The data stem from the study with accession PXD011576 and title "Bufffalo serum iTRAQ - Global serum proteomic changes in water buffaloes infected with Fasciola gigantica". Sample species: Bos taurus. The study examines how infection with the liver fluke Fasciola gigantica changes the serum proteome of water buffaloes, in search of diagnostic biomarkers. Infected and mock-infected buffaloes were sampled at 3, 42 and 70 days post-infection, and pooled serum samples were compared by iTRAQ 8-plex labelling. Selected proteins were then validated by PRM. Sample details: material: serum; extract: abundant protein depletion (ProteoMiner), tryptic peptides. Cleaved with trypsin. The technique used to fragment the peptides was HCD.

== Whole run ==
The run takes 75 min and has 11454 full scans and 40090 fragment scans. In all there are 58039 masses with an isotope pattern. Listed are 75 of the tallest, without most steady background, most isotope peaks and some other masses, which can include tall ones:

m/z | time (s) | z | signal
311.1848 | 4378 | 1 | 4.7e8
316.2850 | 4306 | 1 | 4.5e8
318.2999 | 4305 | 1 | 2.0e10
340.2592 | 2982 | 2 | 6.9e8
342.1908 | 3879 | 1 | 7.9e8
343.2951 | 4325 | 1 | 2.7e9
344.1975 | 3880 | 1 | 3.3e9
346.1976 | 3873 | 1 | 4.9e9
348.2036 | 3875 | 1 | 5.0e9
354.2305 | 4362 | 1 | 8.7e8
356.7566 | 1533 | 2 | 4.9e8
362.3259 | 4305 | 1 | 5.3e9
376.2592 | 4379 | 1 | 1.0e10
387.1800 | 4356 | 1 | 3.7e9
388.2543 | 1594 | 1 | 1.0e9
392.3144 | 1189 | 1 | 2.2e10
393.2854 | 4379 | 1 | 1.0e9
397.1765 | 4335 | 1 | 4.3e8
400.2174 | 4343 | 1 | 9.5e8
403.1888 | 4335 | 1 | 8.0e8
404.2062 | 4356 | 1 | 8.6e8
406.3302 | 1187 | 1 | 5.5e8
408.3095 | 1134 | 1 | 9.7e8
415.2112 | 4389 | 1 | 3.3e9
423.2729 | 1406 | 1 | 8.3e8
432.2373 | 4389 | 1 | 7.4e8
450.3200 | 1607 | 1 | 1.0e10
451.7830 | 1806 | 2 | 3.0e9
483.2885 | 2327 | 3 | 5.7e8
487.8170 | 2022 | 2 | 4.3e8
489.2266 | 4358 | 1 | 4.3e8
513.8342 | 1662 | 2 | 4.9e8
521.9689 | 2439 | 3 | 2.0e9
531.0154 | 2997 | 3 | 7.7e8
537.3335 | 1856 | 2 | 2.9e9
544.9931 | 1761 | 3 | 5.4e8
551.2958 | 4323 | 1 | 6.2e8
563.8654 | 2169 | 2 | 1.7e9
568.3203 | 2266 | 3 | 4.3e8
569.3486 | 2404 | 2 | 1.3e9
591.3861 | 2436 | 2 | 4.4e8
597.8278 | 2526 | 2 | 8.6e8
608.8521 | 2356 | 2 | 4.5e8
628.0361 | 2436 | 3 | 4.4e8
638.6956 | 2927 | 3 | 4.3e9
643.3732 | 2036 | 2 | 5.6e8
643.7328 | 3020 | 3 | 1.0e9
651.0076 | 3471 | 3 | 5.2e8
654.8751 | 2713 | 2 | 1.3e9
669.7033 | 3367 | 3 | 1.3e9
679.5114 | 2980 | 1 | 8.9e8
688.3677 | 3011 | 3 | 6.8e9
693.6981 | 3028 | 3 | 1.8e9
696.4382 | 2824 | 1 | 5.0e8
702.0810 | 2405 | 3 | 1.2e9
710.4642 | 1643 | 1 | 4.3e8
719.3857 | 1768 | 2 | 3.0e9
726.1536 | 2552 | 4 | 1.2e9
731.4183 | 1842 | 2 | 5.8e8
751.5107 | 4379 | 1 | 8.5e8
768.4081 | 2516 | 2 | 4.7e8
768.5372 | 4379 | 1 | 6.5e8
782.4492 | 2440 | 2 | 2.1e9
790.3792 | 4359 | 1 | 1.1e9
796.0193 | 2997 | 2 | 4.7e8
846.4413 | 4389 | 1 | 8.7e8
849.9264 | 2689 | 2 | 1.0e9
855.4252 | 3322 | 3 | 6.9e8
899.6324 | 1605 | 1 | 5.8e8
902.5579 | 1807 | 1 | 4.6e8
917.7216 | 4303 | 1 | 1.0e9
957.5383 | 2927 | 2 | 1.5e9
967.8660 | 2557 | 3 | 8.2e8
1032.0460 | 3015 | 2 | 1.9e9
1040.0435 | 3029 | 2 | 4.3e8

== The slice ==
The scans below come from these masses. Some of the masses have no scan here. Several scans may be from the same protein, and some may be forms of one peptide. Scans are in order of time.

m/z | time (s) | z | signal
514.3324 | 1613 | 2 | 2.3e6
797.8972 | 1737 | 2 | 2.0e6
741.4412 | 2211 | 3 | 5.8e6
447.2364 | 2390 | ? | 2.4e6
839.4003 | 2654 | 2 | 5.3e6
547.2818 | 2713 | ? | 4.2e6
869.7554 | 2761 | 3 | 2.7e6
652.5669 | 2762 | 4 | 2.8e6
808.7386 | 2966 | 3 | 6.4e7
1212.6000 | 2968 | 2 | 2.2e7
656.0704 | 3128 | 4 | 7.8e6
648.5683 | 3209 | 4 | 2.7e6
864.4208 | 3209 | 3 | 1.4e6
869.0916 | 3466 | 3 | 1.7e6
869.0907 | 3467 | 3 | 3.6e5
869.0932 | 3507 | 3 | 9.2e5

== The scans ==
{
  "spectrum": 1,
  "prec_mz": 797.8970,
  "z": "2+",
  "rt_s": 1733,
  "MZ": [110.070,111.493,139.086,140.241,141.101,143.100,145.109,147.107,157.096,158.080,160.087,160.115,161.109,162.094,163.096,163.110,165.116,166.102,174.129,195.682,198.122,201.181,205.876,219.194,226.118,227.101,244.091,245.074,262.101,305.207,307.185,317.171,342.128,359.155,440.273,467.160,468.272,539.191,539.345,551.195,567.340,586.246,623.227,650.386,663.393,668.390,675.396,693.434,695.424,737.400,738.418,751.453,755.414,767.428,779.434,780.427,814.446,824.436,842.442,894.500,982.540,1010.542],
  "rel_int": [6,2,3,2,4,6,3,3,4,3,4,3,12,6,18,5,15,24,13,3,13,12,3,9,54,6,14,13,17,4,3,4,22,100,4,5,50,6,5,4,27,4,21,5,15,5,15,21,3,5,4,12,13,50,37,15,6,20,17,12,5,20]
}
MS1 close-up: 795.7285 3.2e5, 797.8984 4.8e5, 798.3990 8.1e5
Peak identities: y2 262.101, y3 359.155, b1 468.272, b2 567.340, b3 668.390, b4 755.414, b5 842.442, b7 1010.542, y2-H2O 244.091, y2-NH3 245.074, y3-NH3 342.128, b3-H2O 650.386, b4-H2O 737.400, b5-H2O 824.436, a1 440.273, a2 539.345, a7 982.540, PQ-CO internal 198.122, PQ internal 226.118, PE internal 227.101
Likeliest peptide: [iTRAQ8plex]-YVTSSPAPEPQD - 0.99

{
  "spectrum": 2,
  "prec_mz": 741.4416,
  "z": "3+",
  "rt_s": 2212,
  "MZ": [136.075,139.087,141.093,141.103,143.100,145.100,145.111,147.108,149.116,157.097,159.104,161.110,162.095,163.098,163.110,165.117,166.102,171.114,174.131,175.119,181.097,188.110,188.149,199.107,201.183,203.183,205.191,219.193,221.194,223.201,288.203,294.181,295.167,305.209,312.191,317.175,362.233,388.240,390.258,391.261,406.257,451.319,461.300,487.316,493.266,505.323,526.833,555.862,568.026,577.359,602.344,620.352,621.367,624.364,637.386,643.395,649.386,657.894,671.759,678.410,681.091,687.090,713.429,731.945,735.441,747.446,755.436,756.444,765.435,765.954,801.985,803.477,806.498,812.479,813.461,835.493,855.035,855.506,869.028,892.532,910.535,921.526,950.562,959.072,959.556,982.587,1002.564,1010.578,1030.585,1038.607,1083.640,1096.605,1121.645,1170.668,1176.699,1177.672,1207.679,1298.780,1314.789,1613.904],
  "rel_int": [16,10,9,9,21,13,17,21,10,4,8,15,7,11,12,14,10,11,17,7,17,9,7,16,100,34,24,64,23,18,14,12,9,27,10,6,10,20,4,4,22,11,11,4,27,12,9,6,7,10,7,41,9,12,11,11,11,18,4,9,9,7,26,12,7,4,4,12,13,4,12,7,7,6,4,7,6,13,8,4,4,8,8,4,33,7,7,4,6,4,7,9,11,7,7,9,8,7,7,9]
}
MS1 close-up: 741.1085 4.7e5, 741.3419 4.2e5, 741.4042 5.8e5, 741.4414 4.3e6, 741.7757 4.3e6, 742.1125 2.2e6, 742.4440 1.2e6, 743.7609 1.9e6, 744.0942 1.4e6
Peak identities: y2 295.167, y4 493.266, y6 982.587, y7 1083.640, y8 1170.668, y9 2+ 801.985, b1 406.257, b2 505.323, b3 620.352, b4 2+ 526.833, b7 2+ 649.386, b2-H2O 487.316, b3-H2O 602.344, parent-H2O 3+ 735.441, imm. Y 136.075
Likeliest peptide: [iTRAQ8plex]-TVDK[iTRAQ8plex]STGK[iTRAQ8plex]PTLY - 0.99

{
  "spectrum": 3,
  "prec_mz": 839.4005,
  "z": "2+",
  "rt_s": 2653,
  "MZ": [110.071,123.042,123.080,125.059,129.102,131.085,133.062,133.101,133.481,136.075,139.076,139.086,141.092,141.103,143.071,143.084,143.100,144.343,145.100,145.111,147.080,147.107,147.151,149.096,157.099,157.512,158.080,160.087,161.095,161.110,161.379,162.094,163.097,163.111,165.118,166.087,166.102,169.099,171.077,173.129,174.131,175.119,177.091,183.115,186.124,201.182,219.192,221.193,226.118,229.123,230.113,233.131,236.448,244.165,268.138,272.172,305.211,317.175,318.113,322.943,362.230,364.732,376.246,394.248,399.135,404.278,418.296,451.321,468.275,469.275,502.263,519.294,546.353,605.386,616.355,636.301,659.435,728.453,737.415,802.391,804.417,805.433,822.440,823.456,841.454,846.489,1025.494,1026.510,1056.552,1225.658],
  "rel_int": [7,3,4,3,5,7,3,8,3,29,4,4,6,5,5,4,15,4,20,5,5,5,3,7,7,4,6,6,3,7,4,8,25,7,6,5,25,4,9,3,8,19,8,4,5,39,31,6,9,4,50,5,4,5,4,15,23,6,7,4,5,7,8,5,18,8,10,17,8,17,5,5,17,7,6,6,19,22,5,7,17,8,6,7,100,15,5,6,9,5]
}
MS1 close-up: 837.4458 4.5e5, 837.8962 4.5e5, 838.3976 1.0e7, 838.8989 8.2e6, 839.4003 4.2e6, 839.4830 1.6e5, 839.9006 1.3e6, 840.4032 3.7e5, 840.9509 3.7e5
Peak identities: no assignments
Likeliest peptide: unknown

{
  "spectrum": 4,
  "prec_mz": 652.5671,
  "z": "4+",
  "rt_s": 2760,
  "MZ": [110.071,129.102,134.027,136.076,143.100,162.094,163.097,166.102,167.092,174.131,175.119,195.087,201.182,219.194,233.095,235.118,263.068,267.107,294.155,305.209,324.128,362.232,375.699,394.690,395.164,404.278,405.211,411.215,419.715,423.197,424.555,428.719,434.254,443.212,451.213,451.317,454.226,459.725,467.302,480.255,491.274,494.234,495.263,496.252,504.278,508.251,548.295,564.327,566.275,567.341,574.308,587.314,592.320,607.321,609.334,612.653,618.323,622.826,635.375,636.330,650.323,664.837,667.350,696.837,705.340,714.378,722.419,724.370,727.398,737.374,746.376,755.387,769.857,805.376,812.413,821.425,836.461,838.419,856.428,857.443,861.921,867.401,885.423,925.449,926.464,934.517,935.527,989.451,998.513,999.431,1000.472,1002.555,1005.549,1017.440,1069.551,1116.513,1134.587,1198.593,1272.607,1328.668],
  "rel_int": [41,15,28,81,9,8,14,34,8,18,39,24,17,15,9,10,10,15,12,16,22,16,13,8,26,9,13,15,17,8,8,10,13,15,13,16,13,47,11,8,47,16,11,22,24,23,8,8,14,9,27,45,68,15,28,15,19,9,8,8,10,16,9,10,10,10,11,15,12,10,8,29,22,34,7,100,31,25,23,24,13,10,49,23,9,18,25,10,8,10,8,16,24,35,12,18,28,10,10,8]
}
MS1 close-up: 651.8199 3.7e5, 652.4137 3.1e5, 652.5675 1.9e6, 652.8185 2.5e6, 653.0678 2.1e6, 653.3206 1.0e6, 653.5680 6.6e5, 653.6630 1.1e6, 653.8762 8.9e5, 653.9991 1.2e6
Peak identities: y1 175.119, y3 405.211, y4 504.278, y6 2+ 394.690, y7 885.423, y7 2+ 443.212, y8 998.513, y9 1069.551, y10 1198.593, y12 2+ 696.837, y13 2+ 746.376, b1 362.232, b2 491.274, b3 592.320, b4 755.387, b5 856.428, b6 1017.440, b7 1116.513, b9 1272.607, b10 2+ 705.340, b11 2+ 769.857, b12 2+ 805.376, b13 2+ 861.921, y5-CH4SO 587.314, y6-CH4SO 724.370, y7-CH4SO 821.425, y7-H2O 867.401, y7-CH4SO 2+ 411.215, y9-CH4SO 1005.549, y10-CH4SO 1134.587, y12-CH4SO 1328.668, y12-CH4SO 2+ 664.837, b3-H2O 574.308, b4-H2O 737.374, b5-H2O 838.419, b6-H2O 999.431, a3 564.327, a6 989.451, VGH internal 294.155, GHE internal 324.128, GHEA internal 395.164, VGHE internal 423.197, imm. H 110.071, imm. Y 136.076
Likeliest peptide: [+304.2054]-GETYTC[+58.0055]VVGHEALPHM[+15.9949]VTER - 0.90

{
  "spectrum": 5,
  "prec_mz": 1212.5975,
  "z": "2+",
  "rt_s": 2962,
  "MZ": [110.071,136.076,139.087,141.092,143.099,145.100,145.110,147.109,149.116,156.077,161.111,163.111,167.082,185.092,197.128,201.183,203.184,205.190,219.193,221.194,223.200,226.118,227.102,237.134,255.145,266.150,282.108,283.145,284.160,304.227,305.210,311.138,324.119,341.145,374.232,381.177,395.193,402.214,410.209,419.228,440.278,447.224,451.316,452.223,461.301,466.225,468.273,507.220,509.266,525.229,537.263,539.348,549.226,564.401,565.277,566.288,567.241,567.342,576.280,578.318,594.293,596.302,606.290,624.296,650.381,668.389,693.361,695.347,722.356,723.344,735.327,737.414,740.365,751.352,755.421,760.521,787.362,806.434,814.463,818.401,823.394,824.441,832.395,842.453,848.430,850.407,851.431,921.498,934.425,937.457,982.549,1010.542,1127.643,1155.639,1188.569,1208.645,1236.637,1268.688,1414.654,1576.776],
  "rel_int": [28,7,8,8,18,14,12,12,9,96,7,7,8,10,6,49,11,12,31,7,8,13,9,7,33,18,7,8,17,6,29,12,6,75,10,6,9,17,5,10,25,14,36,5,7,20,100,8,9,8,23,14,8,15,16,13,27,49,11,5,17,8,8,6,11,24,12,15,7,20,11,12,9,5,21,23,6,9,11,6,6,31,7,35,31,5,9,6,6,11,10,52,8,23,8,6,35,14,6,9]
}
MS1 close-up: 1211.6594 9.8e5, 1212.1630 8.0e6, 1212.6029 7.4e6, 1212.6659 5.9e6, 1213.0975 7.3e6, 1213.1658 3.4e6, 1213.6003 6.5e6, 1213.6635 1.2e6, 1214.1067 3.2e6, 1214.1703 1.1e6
Compared with scan 1, the neutral mass is about 829.40 Da heavier. The peaks in common include scan 1's b1, b2, b3, b4, b5 and b7. Shifted by that mass: scan 1's y3 to 1188.569 (y10 here).
Peak identities: y1 156.077, y2 255.145, y3 402.214, y4 565.277, y7 848.430, y10 1188.569, y12 1414.654, b1 468.273, b2 567.342, b3 668.389, b4 755.421, b5 842.453, b7 1010.542, b9 1236.637, b12 1576.776, y2-H2O 237.134, y9-H2O 2+ 537.263, b3-H2O 650.381, b4-H2O 737.414, b5-H2O 824.441, b6-H2O 921.498, a1 440.278, a2 539.348, a5 814.463, a7 982.549, a9 1208.645, SP-H2O internal 167.082, SP internal 185.092, PQ internal 226.118, PE internal 227.102, PAP internal 266.150, YF-CO internal 283.145, PSV internal 284.160, YF internal 311.138, PQD internal 341.145, PAPE internal 395.193, VYF internal 410.209, PSVY internal 447.224, PQDPS internal 525.229, PEPQD internal 567.241, PSVYF internal 594.293, PQDPSV internal 624.296, PSVYFV internal 693.361, imm. H 110.071, imm. Y 136.076, intact tag 305.210
Likeliest peptide: [iTRAQ8plex]-YVTSSPAPEPQDPSVYFVH - 0.99

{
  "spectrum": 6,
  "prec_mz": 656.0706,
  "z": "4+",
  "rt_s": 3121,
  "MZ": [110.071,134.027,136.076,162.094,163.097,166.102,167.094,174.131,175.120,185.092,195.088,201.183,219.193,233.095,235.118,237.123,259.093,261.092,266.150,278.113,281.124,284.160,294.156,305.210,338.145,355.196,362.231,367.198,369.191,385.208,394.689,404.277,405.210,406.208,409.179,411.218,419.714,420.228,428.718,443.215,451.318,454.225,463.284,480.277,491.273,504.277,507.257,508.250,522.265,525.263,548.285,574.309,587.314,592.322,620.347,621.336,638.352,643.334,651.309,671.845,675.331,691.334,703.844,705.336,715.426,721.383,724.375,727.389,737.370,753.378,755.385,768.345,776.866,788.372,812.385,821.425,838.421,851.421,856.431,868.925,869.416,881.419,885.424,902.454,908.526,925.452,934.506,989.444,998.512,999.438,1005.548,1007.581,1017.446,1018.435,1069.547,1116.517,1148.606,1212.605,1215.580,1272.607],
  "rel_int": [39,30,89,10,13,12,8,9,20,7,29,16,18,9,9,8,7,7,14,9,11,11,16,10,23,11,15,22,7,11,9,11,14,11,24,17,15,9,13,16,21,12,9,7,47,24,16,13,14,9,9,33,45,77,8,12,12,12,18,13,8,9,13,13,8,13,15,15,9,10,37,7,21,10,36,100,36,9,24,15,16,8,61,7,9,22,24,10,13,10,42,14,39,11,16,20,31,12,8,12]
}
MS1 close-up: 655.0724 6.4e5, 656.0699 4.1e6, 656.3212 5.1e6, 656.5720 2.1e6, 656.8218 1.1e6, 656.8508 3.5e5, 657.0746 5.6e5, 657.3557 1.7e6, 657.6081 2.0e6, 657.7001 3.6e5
Peak identities: y1 175.120, y3 405.210, y4 504.277, y5 651.309, y6 788.372, y6 2+ 394.689, y7 885.424, y7 2+ 443.215, y8 998.512, y9 1069.547, y10 1212.605, y11 2+ 675.331, y12 2+ 703.844, y13 2+ 753.378, b1 362.231, b2 491.273, b3 592.322, b4 755.385, b5 856.431, b6 1017.446, b7 1116.517, b8 1215.580, b9 1272.607, b10 2+ 705.336, b11 2+ 776.866, b12 2+ 812.385, b13 2+ 868.925, y5-CH4SO 587.314, y6-CH4SO 724.375, y7-CH4SO 821.425, y7-CH4SO 2+ 411.218, y8-CH4SO 934.506, y9-CH4SO 1005.548, y10-CH4SO 1148.606, y11-CH4SO 2+ 643.334, y12-CH4SO 2+ 671.845, y13-CH4SO 2+ 721.383, b3-H2O 574.309, b4-H2O 737.370, b5-H2O 838.421, b6-H2O 999.438, a2 463.284, a4 727.389, GH-CO internal 167.094, GH internal 195.088, C[+58.0055]V-CO internal 233.095, PH internal 235.118, C[+58.0055]V internal 261.092, HE[+14.0157] internal 281.124, VGH internal 294.156, GHE[+14.0157] internal 338.145, GHE[+14.0157]A internal 409.179, imm. H 110.071, imm. Y 136.076, intact tag 305.210
Likeliest peptide: [+304.2054]-GETYTC[+58.0055]VVGHE[+14.0157]ALPHM[+15.9949]VTER - 0.40

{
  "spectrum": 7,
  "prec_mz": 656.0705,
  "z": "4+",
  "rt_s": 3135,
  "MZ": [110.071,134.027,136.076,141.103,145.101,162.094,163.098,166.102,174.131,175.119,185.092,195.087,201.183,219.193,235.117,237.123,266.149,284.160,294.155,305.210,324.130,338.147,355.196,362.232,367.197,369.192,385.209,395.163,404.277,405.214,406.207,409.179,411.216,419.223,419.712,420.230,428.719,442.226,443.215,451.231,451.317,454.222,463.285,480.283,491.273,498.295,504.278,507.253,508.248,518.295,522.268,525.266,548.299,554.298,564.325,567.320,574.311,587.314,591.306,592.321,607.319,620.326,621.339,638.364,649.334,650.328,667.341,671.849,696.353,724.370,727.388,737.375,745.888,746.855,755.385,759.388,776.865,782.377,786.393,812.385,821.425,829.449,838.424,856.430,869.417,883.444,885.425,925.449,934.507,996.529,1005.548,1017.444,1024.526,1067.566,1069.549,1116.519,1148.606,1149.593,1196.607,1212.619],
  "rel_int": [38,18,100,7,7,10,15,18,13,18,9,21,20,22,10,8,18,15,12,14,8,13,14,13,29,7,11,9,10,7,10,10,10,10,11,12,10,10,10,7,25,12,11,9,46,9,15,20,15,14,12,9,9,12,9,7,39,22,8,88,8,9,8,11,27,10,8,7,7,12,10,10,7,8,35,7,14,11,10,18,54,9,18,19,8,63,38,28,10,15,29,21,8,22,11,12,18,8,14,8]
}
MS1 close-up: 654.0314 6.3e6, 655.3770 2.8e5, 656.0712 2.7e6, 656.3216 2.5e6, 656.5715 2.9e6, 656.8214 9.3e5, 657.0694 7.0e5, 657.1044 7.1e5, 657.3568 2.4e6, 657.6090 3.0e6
Peak identities: y1 175.119, y3 405.214, y4 504.278, y7 885.425, y7 2+ 443.215, y9 1069.549, y10 1212.619, b1 362.232, b2 491.273, b3 592.321, b4 755.385, b5 856.430, b6 1017.444, b7 1116.519, b11 2+ 776.865, b12 2+ 812.385, y5-CH4SO 587.314, y6-CH4SO 724.370, y7-CH4SO 821.425, y7-CH4SO 2+ 411.216, y8-CH4SO 934.507, y9-CH4SO 1005.548, y10-CH4SO 1148.606, y16-NH3 2+ 925.449, b3-H2O 574.311, b4-H2O 737.375, b5-H2O 838.424, a2 463.285, a3 564.325, a4 727.388, VGH internal 294.155, GHE[+14.0157] internal 338.147, imm. H 110.071, imm. Y 136.076, intact tag 305.210
Likeliest peptide: [+304.2054]-GETYTC[+58.0055]VVGHE[+14.0157]ALPHM[+15.9949]VTER - 0.30; alternatively [+304.2054]-GETYTC[+58.0055]VVGHE[+14.0157]ALP[+15.9949]HMVTER - 0.05
Positional isomers that this scan does not fully resolve.

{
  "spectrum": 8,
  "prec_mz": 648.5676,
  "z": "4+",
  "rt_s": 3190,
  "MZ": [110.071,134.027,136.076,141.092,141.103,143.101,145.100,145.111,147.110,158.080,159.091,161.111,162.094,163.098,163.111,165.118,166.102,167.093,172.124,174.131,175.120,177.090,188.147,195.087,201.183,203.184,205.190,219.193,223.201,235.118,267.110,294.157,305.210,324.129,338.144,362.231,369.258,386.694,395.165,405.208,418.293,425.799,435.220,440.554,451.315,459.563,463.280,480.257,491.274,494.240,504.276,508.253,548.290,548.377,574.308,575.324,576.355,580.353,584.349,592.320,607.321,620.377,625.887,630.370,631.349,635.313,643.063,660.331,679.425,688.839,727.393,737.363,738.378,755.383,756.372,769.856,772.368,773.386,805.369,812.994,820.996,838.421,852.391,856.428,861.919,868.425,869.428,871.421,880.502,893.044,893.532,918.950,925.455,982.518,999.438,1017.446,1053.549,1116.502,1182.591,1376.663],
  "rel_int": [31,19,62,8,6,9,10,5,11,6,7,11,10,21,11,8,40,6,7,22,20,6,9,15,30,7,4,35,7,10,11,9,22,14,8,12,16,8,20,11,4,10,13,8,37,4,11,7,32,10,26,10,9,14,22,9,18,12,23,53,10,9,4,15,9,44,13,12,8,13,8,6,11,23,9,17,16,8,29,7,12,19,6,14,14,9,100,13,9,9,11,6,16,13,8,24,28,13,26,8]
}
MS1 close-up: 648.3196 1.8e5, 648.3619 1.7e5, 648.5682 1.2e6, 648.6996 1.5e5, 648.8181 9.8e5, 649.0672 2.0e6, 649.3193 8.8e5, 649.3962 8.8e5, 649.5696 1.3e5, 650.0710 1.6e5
Relative to scan 4, this peptide measures about 16.00 Da lighter. Recurring here: scan 4's b6, b7, b11 2+, b12 2+, b13 2+, y1, y3 and y4. Moved by the same mass, divided by the ion's charge: scan 4's y6 2+ to 386.694, y7 to 869.428, y7 2+ to 435.220, y8 to 982.518, y9 to 1053.549.
Peak identities: y1 175.120, y3 405.208, y4 504.276, y5 635.313, y6 772.368, y6 2+ 386.694, y7 869.428, y7 2+ 435.220, y8 982.518, y9 1053.549, y10 1182.591, y11 2+ 660.331, y11 3+ 440.554, y12 1376.663, y12 2+ 688.839, y12 3+ 459.563, y13 2+ 738.378, y15 2+ 868.425, y16 2+ 918.950, b1 362.231, b2 491.274, b3 592.320, b4 755.383, b5 856.428, b6 1017.446, b7 1116.502, b11 2+ 769.856, b12 2+ 805.369, b13 2+ 861.919, y7-NH3 852.391, b3-H2O 574.308, b4-H2O 737.363, b5-H2O 838.421, b6-H2O 999.438, a2 463.280, a4 727.393, GH-CO internal 167.093, GH internal 195.087, PH internal 235.118, HE internal 267.110, VGH internal 294.157, GHE internal 324.129, HEA internal 338.144, GHEA internal 395.165, imm. H 110.071, imm. Y 136.076, intact tag 305.210
Likeliest peptide: [+304.2054]-GETYTC[+58.0055]VVGHEALPHMVTER - 0.90

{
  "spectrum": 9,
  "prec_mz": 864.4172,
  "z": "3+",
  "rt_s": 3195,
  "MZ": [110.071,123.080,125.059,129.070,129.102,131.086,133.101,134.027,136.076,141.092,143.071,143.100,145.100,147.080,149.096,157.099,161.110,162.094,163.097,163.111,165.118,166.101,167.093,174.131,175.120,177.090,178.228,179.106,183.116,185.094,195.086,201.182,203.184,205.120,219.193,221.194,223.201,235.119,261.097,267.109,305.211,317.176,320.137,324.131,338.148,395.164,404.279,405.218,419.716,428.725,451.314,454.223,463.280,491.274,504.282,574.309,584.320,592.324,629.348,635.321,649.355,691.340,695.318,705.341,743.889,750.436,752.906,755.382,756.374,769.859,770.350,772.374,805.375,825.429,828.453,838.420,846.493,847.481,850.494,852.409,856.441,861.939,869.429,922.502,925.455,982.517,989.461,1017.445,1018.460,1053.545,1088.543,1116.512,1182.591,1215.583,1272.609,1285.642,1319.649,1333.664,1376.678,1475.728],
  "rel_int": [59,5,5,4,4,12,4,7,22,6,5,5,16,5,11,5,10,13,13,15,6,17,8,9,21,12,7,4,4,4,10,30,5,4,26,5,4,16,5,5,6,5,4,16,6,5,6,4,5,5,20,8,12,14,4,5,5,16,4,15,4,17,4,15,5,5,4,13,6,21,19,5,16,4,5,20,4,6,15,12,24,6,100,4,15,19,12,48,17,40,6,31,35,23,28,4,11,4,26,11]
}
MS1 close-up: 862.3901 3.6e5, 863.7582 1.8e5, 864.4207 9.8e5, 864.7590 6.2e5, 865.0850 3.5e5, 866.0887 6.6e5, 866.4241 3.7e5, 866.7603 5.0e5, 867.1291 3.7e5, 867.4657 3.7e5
The same neutral mass as scan 8, in a different charge state and at about the same time. Shared peaks include that scan's y4, y5, y6, y7, y8, y9, y10 and y12.
Peak identities: y1 175.120, y4 504.282, y5 635.321, y6 772.374, y7 869.429, y8 982.517, y9 1053.545, y10 1182.591, y11 1319.649, y12 1376.678, y13 1475.728, b2 491.274, b3 592.324, b4 755.382, b5 856.441, b6 1017.445, b7 1116.512, b8 1215.583, b9 1272.609, b10 2+ 705.341, b11 2+ 769.859, b12 2+ 805.375, y7-NH3 852.409, b3-H2O 574.309, b5-H2O 838.420, a2 463.280, GH-CO internal 167.093, GH internal 195.086, PH internal 235.119, HE internal 267.109, HEA-H2O internal 320.137, GHE internal 324.131, HEA internal 338.148, GHEA internal 395.164, PHMVTE internal 695.318, imm. H 110.071, imm. Y 136.076, intact tag 305.211
Likeliest peptide: [+304.2054]-GETYTC[+58.0055]VVGHEALPHMVTER - 0.90

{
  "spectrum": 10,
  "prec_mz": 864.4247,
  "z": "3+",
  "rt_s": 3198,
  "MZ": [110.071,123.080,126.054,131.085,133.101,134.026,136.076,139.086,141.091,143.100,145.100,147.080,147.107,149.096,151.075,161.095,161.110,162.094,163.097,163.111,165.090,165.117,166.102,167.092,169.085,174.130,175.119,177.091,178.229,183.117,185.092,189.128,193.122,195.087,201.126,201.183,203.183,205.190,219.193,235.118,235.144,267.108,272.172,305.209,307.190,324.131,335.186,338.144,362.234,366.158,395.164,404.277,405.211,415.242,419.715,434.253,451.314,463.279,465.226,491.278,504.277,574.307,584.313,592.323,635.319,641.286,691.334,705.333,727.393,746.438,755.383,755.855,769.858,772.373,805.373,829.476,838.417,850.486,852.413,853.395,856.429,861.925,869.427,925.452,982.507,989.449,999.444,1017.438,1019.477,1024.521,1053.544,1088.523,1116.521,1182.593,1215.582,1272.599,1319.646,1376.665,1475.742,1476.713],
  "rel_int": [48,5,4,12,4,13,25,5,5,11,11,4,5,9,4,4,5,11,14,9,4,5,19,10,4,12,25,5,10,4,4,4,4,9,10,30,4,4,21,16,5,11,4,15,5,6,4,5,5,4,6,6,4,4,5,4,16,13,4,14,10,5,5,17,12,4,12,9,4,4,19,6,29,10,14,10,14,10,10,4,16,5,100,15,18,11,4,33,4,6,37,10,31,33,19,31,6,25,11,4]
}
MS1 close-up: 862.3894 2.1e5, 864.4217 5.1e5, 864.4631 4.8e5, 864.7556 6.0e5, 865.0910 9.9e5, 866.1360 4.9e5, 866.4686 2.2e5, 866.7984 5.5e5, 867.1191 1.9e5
Same neutral mass as scan 8, in a different charge state and at about the same time. Shared peaks include that scan's y4, y5, y6, y7, y8, y9, y10 and y12.
Peak identities: y1 175.119, y3 405.211, y4 504.277, y5 635.319, y6 772.373, y7 869.427, y8 982.507, y9 1053.544, y10 1182.593, y11 1319.646, y12 1376.665, y13 1475.742, b1 362.234, b2 491.278, b3 592.323, b4 755.383, b5 856.429, b6 1017.438, b7 1116.521, b8 1215.582, b9 1272.599, b10 2+ 705.333, b11 2+ 769.858, b12 2+ 805.373, b13 2+ 861.925, y7-NH3 852.413, b3-H2O 574.307, b5-H2O 838.417, b6-H2O 999.444, a2 463.279, a4 727.393, a6 989.449, a7 1088.523, GH-CO internal 167.092, GH internal 195.087, PH internal 235.118, HE internal 267.108, GHE internal 324.131, HEA internal 338.144, PHM internal 366.158, GHEA internal 395.164, PHMV internal 465.226, imm. H 110.071, imm. Y 136.076, intact tag 305.209
Likeliest peptide: [+304.2054]-GETYTC[+58.0055]VVGHEALPHMVTER - 0.90

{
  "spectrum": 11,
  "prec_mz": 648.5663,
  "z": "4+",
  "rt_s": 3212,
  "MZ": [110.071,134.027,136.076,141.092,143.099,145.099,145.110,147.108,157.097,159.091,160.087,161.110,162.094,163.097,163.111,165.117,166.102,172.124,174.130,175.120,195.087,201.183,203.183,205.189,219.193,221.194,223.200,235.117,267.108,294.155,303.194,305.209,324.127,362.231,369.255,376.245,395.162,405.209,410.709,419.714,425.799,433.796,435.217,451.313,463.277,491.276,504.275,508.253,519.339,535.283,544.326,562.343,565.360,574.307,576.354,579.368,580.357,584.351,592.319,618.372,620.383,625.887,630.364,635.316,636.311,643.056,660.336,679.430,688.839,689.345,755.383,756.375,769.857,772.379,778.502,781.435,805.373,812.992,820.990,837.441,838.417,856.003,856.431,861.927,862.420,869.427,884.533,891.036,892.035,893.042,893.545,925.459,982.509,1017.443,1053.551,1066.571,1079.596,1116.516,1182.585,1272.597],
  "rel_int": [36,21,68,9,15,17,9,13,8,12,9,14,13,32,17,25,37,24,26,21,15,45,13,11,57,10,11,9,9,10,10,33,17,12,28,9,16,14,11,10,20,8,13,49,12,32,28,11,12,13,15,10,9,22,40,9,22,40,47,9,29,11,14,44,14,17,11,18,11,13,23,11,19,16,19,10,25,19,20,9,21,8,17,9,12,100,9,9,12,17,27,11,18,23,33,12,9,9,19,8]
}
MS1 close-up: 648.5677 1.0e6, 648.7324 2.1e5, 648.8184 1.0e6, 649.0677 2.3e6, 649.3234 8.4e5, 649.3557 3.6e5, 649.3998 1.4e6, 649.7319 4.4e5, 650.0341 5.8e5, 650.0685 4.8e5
Same precursor as scan 8 and at about the same time. Recurring here: that scan's y6, y7, y7 2+, y8, y9, y10, y11 2+ and y12 2+.
Peak identities: y1 175.120, y3 405.209, y4 504.275, y5 635.316, y6 772.379, y7 869.427, y7 2+ 435.217, y8 982.509, y9 1053.551, y10 1182.585, y11 2+ 660.336, y12 2+ 688.839, b1 362.231, b2 491.276, b3 592.319, b4 755.383, b5 856.431, b6 1017.443, b7 1116.516, b9 1272.597, b11 2+ 769.857, b12 2+ 805.373, b13 2+ 861.927, b3-H2O 574.307, b5-H2O 838.417, a2 463.277, VGH internal 294.155, GHE internal 324.127, imm. H 110.071, imm. Y 136.076, intact tag 305.209, y12 2+ 13C 689.345
Likeliest peptide: [+304.2054]-GETYTC[+58.0055]VVGHEALPHMVTER - 0.90

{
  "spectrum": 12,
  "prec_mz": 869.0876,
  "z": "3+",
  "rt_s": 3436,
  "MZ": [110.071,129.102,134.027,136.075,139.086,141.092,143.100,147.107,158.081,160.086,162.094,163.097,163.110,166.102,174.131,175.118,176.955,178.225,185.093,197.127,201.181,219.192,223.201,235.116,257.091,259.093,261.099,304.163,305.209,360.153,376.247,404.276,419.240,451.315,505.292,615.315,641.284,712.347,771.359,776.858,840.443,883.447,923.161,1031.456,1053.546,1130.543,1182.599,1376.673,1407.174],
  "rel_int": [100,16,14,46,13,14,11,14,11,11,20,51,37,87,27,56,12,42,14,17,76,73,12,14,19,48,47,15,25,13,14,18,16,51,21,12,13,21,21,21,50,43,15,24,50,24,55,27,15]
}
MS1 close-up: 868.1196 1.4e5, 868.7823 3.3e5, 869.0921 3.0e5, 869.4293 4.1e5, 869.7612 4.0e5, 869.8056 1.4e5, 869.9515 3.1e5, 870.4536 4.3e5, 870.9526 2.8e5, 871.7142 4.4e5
Peak identities: y1 175.118, y2 304.163, y9 1053.546, y10 1182.599, y12 1376.673, b2 505.292, b6 1031.456, b7 1130.543, b10 2+ 712.347, b11 2+ 776.858, ALPH internal 419.240, imm. H 110.071, imm. Y 136.075
Likeliest peptide: [+304.2054]-GE[+14.0157]TYTC[+58.0055]VVGHEALPHMVTER - 0.35

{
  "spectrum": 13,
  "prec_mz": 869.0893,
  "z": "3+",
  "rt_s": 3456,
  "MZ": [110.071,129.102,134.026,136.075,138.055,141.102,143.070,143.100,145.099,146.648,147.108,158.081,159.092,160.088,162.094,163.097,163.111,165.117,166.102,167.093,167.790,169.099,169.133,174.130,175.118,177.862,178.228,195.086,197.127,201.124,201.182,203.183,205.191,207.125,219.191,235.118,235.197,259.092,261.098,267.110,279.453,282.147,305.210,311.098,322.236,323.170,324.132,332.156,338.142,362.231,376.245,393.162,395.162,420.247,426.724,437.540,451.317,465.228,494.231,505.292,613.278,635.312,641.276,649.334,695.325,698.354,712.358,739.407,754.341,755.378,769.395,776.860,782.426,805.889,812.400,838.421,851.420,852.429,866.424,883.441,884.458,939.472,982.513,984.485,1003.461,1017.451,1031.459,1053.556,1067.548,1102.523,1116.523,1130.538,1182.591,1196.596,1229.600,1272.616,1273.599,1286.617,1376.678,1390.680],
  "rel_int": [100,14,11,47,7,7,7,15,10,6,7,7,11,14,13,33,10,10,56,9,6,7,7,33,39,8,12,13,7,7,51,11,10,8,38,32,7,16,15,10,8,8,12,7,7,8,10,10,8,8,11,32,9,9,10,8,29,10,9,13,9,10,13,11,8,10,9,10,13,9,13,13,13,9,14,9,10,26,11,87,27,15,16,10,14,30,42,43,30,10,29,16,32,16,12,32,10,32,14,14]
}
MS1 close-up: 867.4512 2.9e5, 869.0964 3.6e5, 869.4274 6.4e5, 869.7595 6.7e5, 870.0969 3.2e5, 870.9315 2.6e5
Peak identities: y1 175.118, y5 635.312, y8 982.513, y9 1053.556, y10 1182.591, y12 1376.678, b1 362.231, b2 505.292, b4 769.395, b6 1031.459, b7 1130.538, b8 1229.600, b9 1286.617, b10 2+ 712.358, b11 2+ 776.860, b12 2+ 812.400, y7-H2O 851.420, b5-H2O 852.429, GHE internal 324.132, PHMV internal 465.228, imm. H 110.071, imm. Y 136.075, intact tag 305.210
Likeliest peptide: [+304.2054]-GE[+14.0157]TYTC[+58.0055]VVGHEALPHMVTER - 0.40

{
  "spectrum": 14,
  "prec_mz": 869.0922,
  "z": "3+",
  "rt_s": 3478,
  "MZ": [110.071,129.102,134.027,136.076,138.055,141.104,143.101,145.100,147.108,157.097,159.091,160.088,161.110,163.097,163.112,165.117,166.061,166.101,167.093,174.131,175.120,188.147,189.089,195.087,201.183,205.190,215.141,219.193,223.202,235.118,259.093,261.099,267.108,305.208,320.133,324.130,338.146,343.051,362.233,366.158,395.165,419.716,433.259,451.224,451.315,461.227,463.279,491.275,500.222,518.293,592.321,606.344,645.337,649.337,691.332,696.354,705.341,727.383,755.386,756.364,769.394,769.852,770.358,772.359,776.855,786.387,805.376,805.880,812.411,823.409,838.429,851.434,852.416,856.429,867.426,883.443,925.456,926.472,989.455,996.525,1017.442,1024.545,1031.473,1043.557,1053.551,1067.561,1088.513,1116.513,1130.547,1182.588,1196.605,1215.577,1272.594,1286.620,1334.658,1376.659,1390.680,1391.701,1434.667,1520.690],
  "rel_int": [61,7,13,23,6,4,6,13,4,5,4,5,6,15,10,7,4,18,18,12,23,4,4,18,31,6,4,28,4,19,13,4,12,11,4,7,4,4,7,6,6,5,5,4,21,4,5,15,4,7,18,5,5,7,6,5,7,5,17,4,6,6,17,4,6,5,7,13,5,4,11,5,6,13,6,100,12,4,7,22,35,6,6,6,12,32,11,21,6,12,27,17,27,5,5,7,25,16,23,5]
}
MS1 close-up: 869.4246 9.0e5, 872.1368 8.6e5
Peak identities: y1 175.120, y4 518.293, y5 649.337, y6 786.387, y7 883.443, y8 996.525, y9 1067.561, y10 1196.605, y12 1390.680, b1 362.233, b2 491.275, b3 592.321, b4 755.386, b5 856.429, b6 1017.442, b7 1116.513, b8 1215.577, b9 1272.594, b10 2+ 705.341, b11 2+ 769.852, b12 2+ 805.376, b5-H2O 838.429, b11-H2O 1520.690, a2 463.279, a6 989.455, a7 1088.513, VG-CO internal 129.102, VG internal 157.097, GH-CO internal 167.093, GH internal 195.087, PH internal 235.118, HE internal 267.108, HEA-H2O internal 320.133, GHE internal 324.130, HEA internal 338.146, PHM internal 366.158, GHEA internal 395.165, imm. H 110.071, imm. Y 136.076
Likeliest peptide: [+304.2054]-GETYTC[+58.0055]VVGHEALPHMVTE[+14.0157]R - 0.40

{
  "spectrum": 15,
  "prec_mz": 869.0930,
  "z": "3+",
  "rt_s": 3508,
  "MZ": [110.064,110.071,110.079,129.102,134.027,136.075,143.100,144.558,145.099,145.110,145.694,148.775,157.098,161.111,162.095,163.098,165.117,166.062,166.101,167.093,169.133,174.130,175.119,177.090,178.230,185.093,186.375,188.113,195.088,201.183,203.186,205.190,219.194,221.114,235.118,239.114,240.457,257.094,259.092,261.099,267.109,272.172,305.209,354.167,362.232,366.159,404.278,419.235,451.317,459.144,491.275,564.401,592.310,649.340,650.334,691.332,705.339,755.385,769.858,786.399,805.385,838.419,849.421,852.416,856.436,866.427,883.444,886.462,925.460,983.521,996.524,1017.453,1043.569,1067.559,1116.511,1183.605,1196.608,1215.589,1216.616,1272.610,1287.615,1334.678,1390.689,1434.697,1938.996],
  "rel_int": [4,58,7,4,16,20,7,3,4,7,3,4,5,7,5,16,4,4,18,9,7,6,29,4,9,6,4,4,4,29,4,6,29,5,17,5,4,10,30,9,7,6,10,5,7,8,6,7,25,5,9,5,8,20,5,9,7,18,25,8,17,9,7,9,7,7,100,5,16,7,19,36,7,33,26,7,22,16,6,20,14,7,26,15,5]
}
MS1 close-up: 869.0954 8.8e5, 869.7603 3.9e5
Peak identities: y1 175.119, y5 649.340, y6 786.399, y7 883.444, y8 996.524, y9 1067.559, y10 1196.608, y12 1390.689, b1 362.232, b2 491.275, b4 755.385, b5 856.436, b6 1017.453, b7 1116.511, b8 1215.589, b9 1272.610, b10 2+ 705.339, b11 2+ 769.858, b12 2+ 805.385, y7-NH3 866.427, b5-H2O 838.419, VG-CO internal 129.102, VG internal 157.098, GH-CO internal 167.093, GH internal 195.088, PH internal 235.118, HE-CO internal 239.114, HE internal 267.109, PHM internal 366.159, imm. H 110.071, imm. Y 136.075
Likeliest peptide: [+304.2054]-GETYTC[+58.0055]VVGHEALPHMVTE[+14.0157]R - 0.35

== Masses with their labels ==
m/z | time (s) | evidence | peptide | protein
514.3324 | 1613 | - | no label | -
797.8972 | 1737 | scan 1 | [iTRAQ8plex]-YVTSSPAPEPQD | Ig mu chain C region (A0A3Q1M032)
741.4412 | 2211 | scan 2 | [iTRAQ8plex]-TVDK[iTRAQ8plex]STGK[iTRAQ8plex]PTLY | Ig mu chain C region (A0A3Q1M032)
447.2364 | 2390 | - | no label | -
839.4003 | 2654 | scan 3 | no label | -
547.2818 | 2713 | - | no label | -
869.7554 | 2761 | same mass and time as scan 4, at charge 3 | [+304.2054]-GETYTC[+58.0055]VVGHEALPHM[+15.9949]VTER | Ig mu chain C region (A0A3Q1M032)
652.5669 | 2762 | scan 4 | [+304.2054]-GETYTC[+58.0055]VVGHEALPHM[+15.9949]VTER | Ig mu chain C region (A0A3Q1M032)
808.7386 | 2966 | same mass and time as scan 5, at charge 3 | [iTRAQ8plex]-YVTSSPAPEPQDPSVYFVH | Ig mu chain C region (A0A3Q1M032)
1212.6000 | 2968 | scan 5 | [iTRAQ8plex]-YVTSSPAPEPQDPSVYFVH | Ig mu chain C region (A0A3Q1M032)
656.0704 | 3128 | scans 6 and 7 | [+304.2054]-GETYTC[+58.0055]VVGHE[+14.0157]ALPHM[+15.9949]VTER (only a guess) | Ig mu chain C region (A0A3Q1M032), if the peptide is right
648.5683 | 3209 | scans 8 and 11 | [+304.2054]-GETYTC[+58.0055]VVGHEALPHMVTER | Ig mu chain C region (A0A3Q1M032)
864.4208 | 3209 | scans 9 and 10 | [+304.2054]-GETYTC[+58.0055]VVGHEALPHMVTER | Ig mu chain C region (A0A3Q1M032)
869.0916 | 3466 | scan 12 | [+304.2054]-GE[+14.0157]TYTC[+58.0055]VVGHEALPHMVTER (only a guess) | Ig mu chain C region (A0A3Q1M032), if the peptide is right
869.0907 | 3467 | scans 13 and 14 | [+304.2054]-GE[+14.0157]TYTC[+58.0055]VVGHEALPHMVTER (only a guess) | Ig mu chain C region (A0A3Q1M032), if the peptide is right
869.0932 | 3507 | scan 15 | [+304.2054]-GETYTC[+58.0055]VVGHEALPHMVTE[+14.0157]R (only a guess) | Ig mu chain C region (A0A3Q1M032), if the peptide is right

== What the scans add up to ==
- Scans 1, 2, 4, 5, 8, 9, 10 and 11: 4 peptides of Ig mu chain C region (A0A3Q1M032, Bos taurus). These scans cover residues 427-445 and 458-489 of its 503 residues. Scans 6, 7, 12, 13, 14 and 15 may belong here too.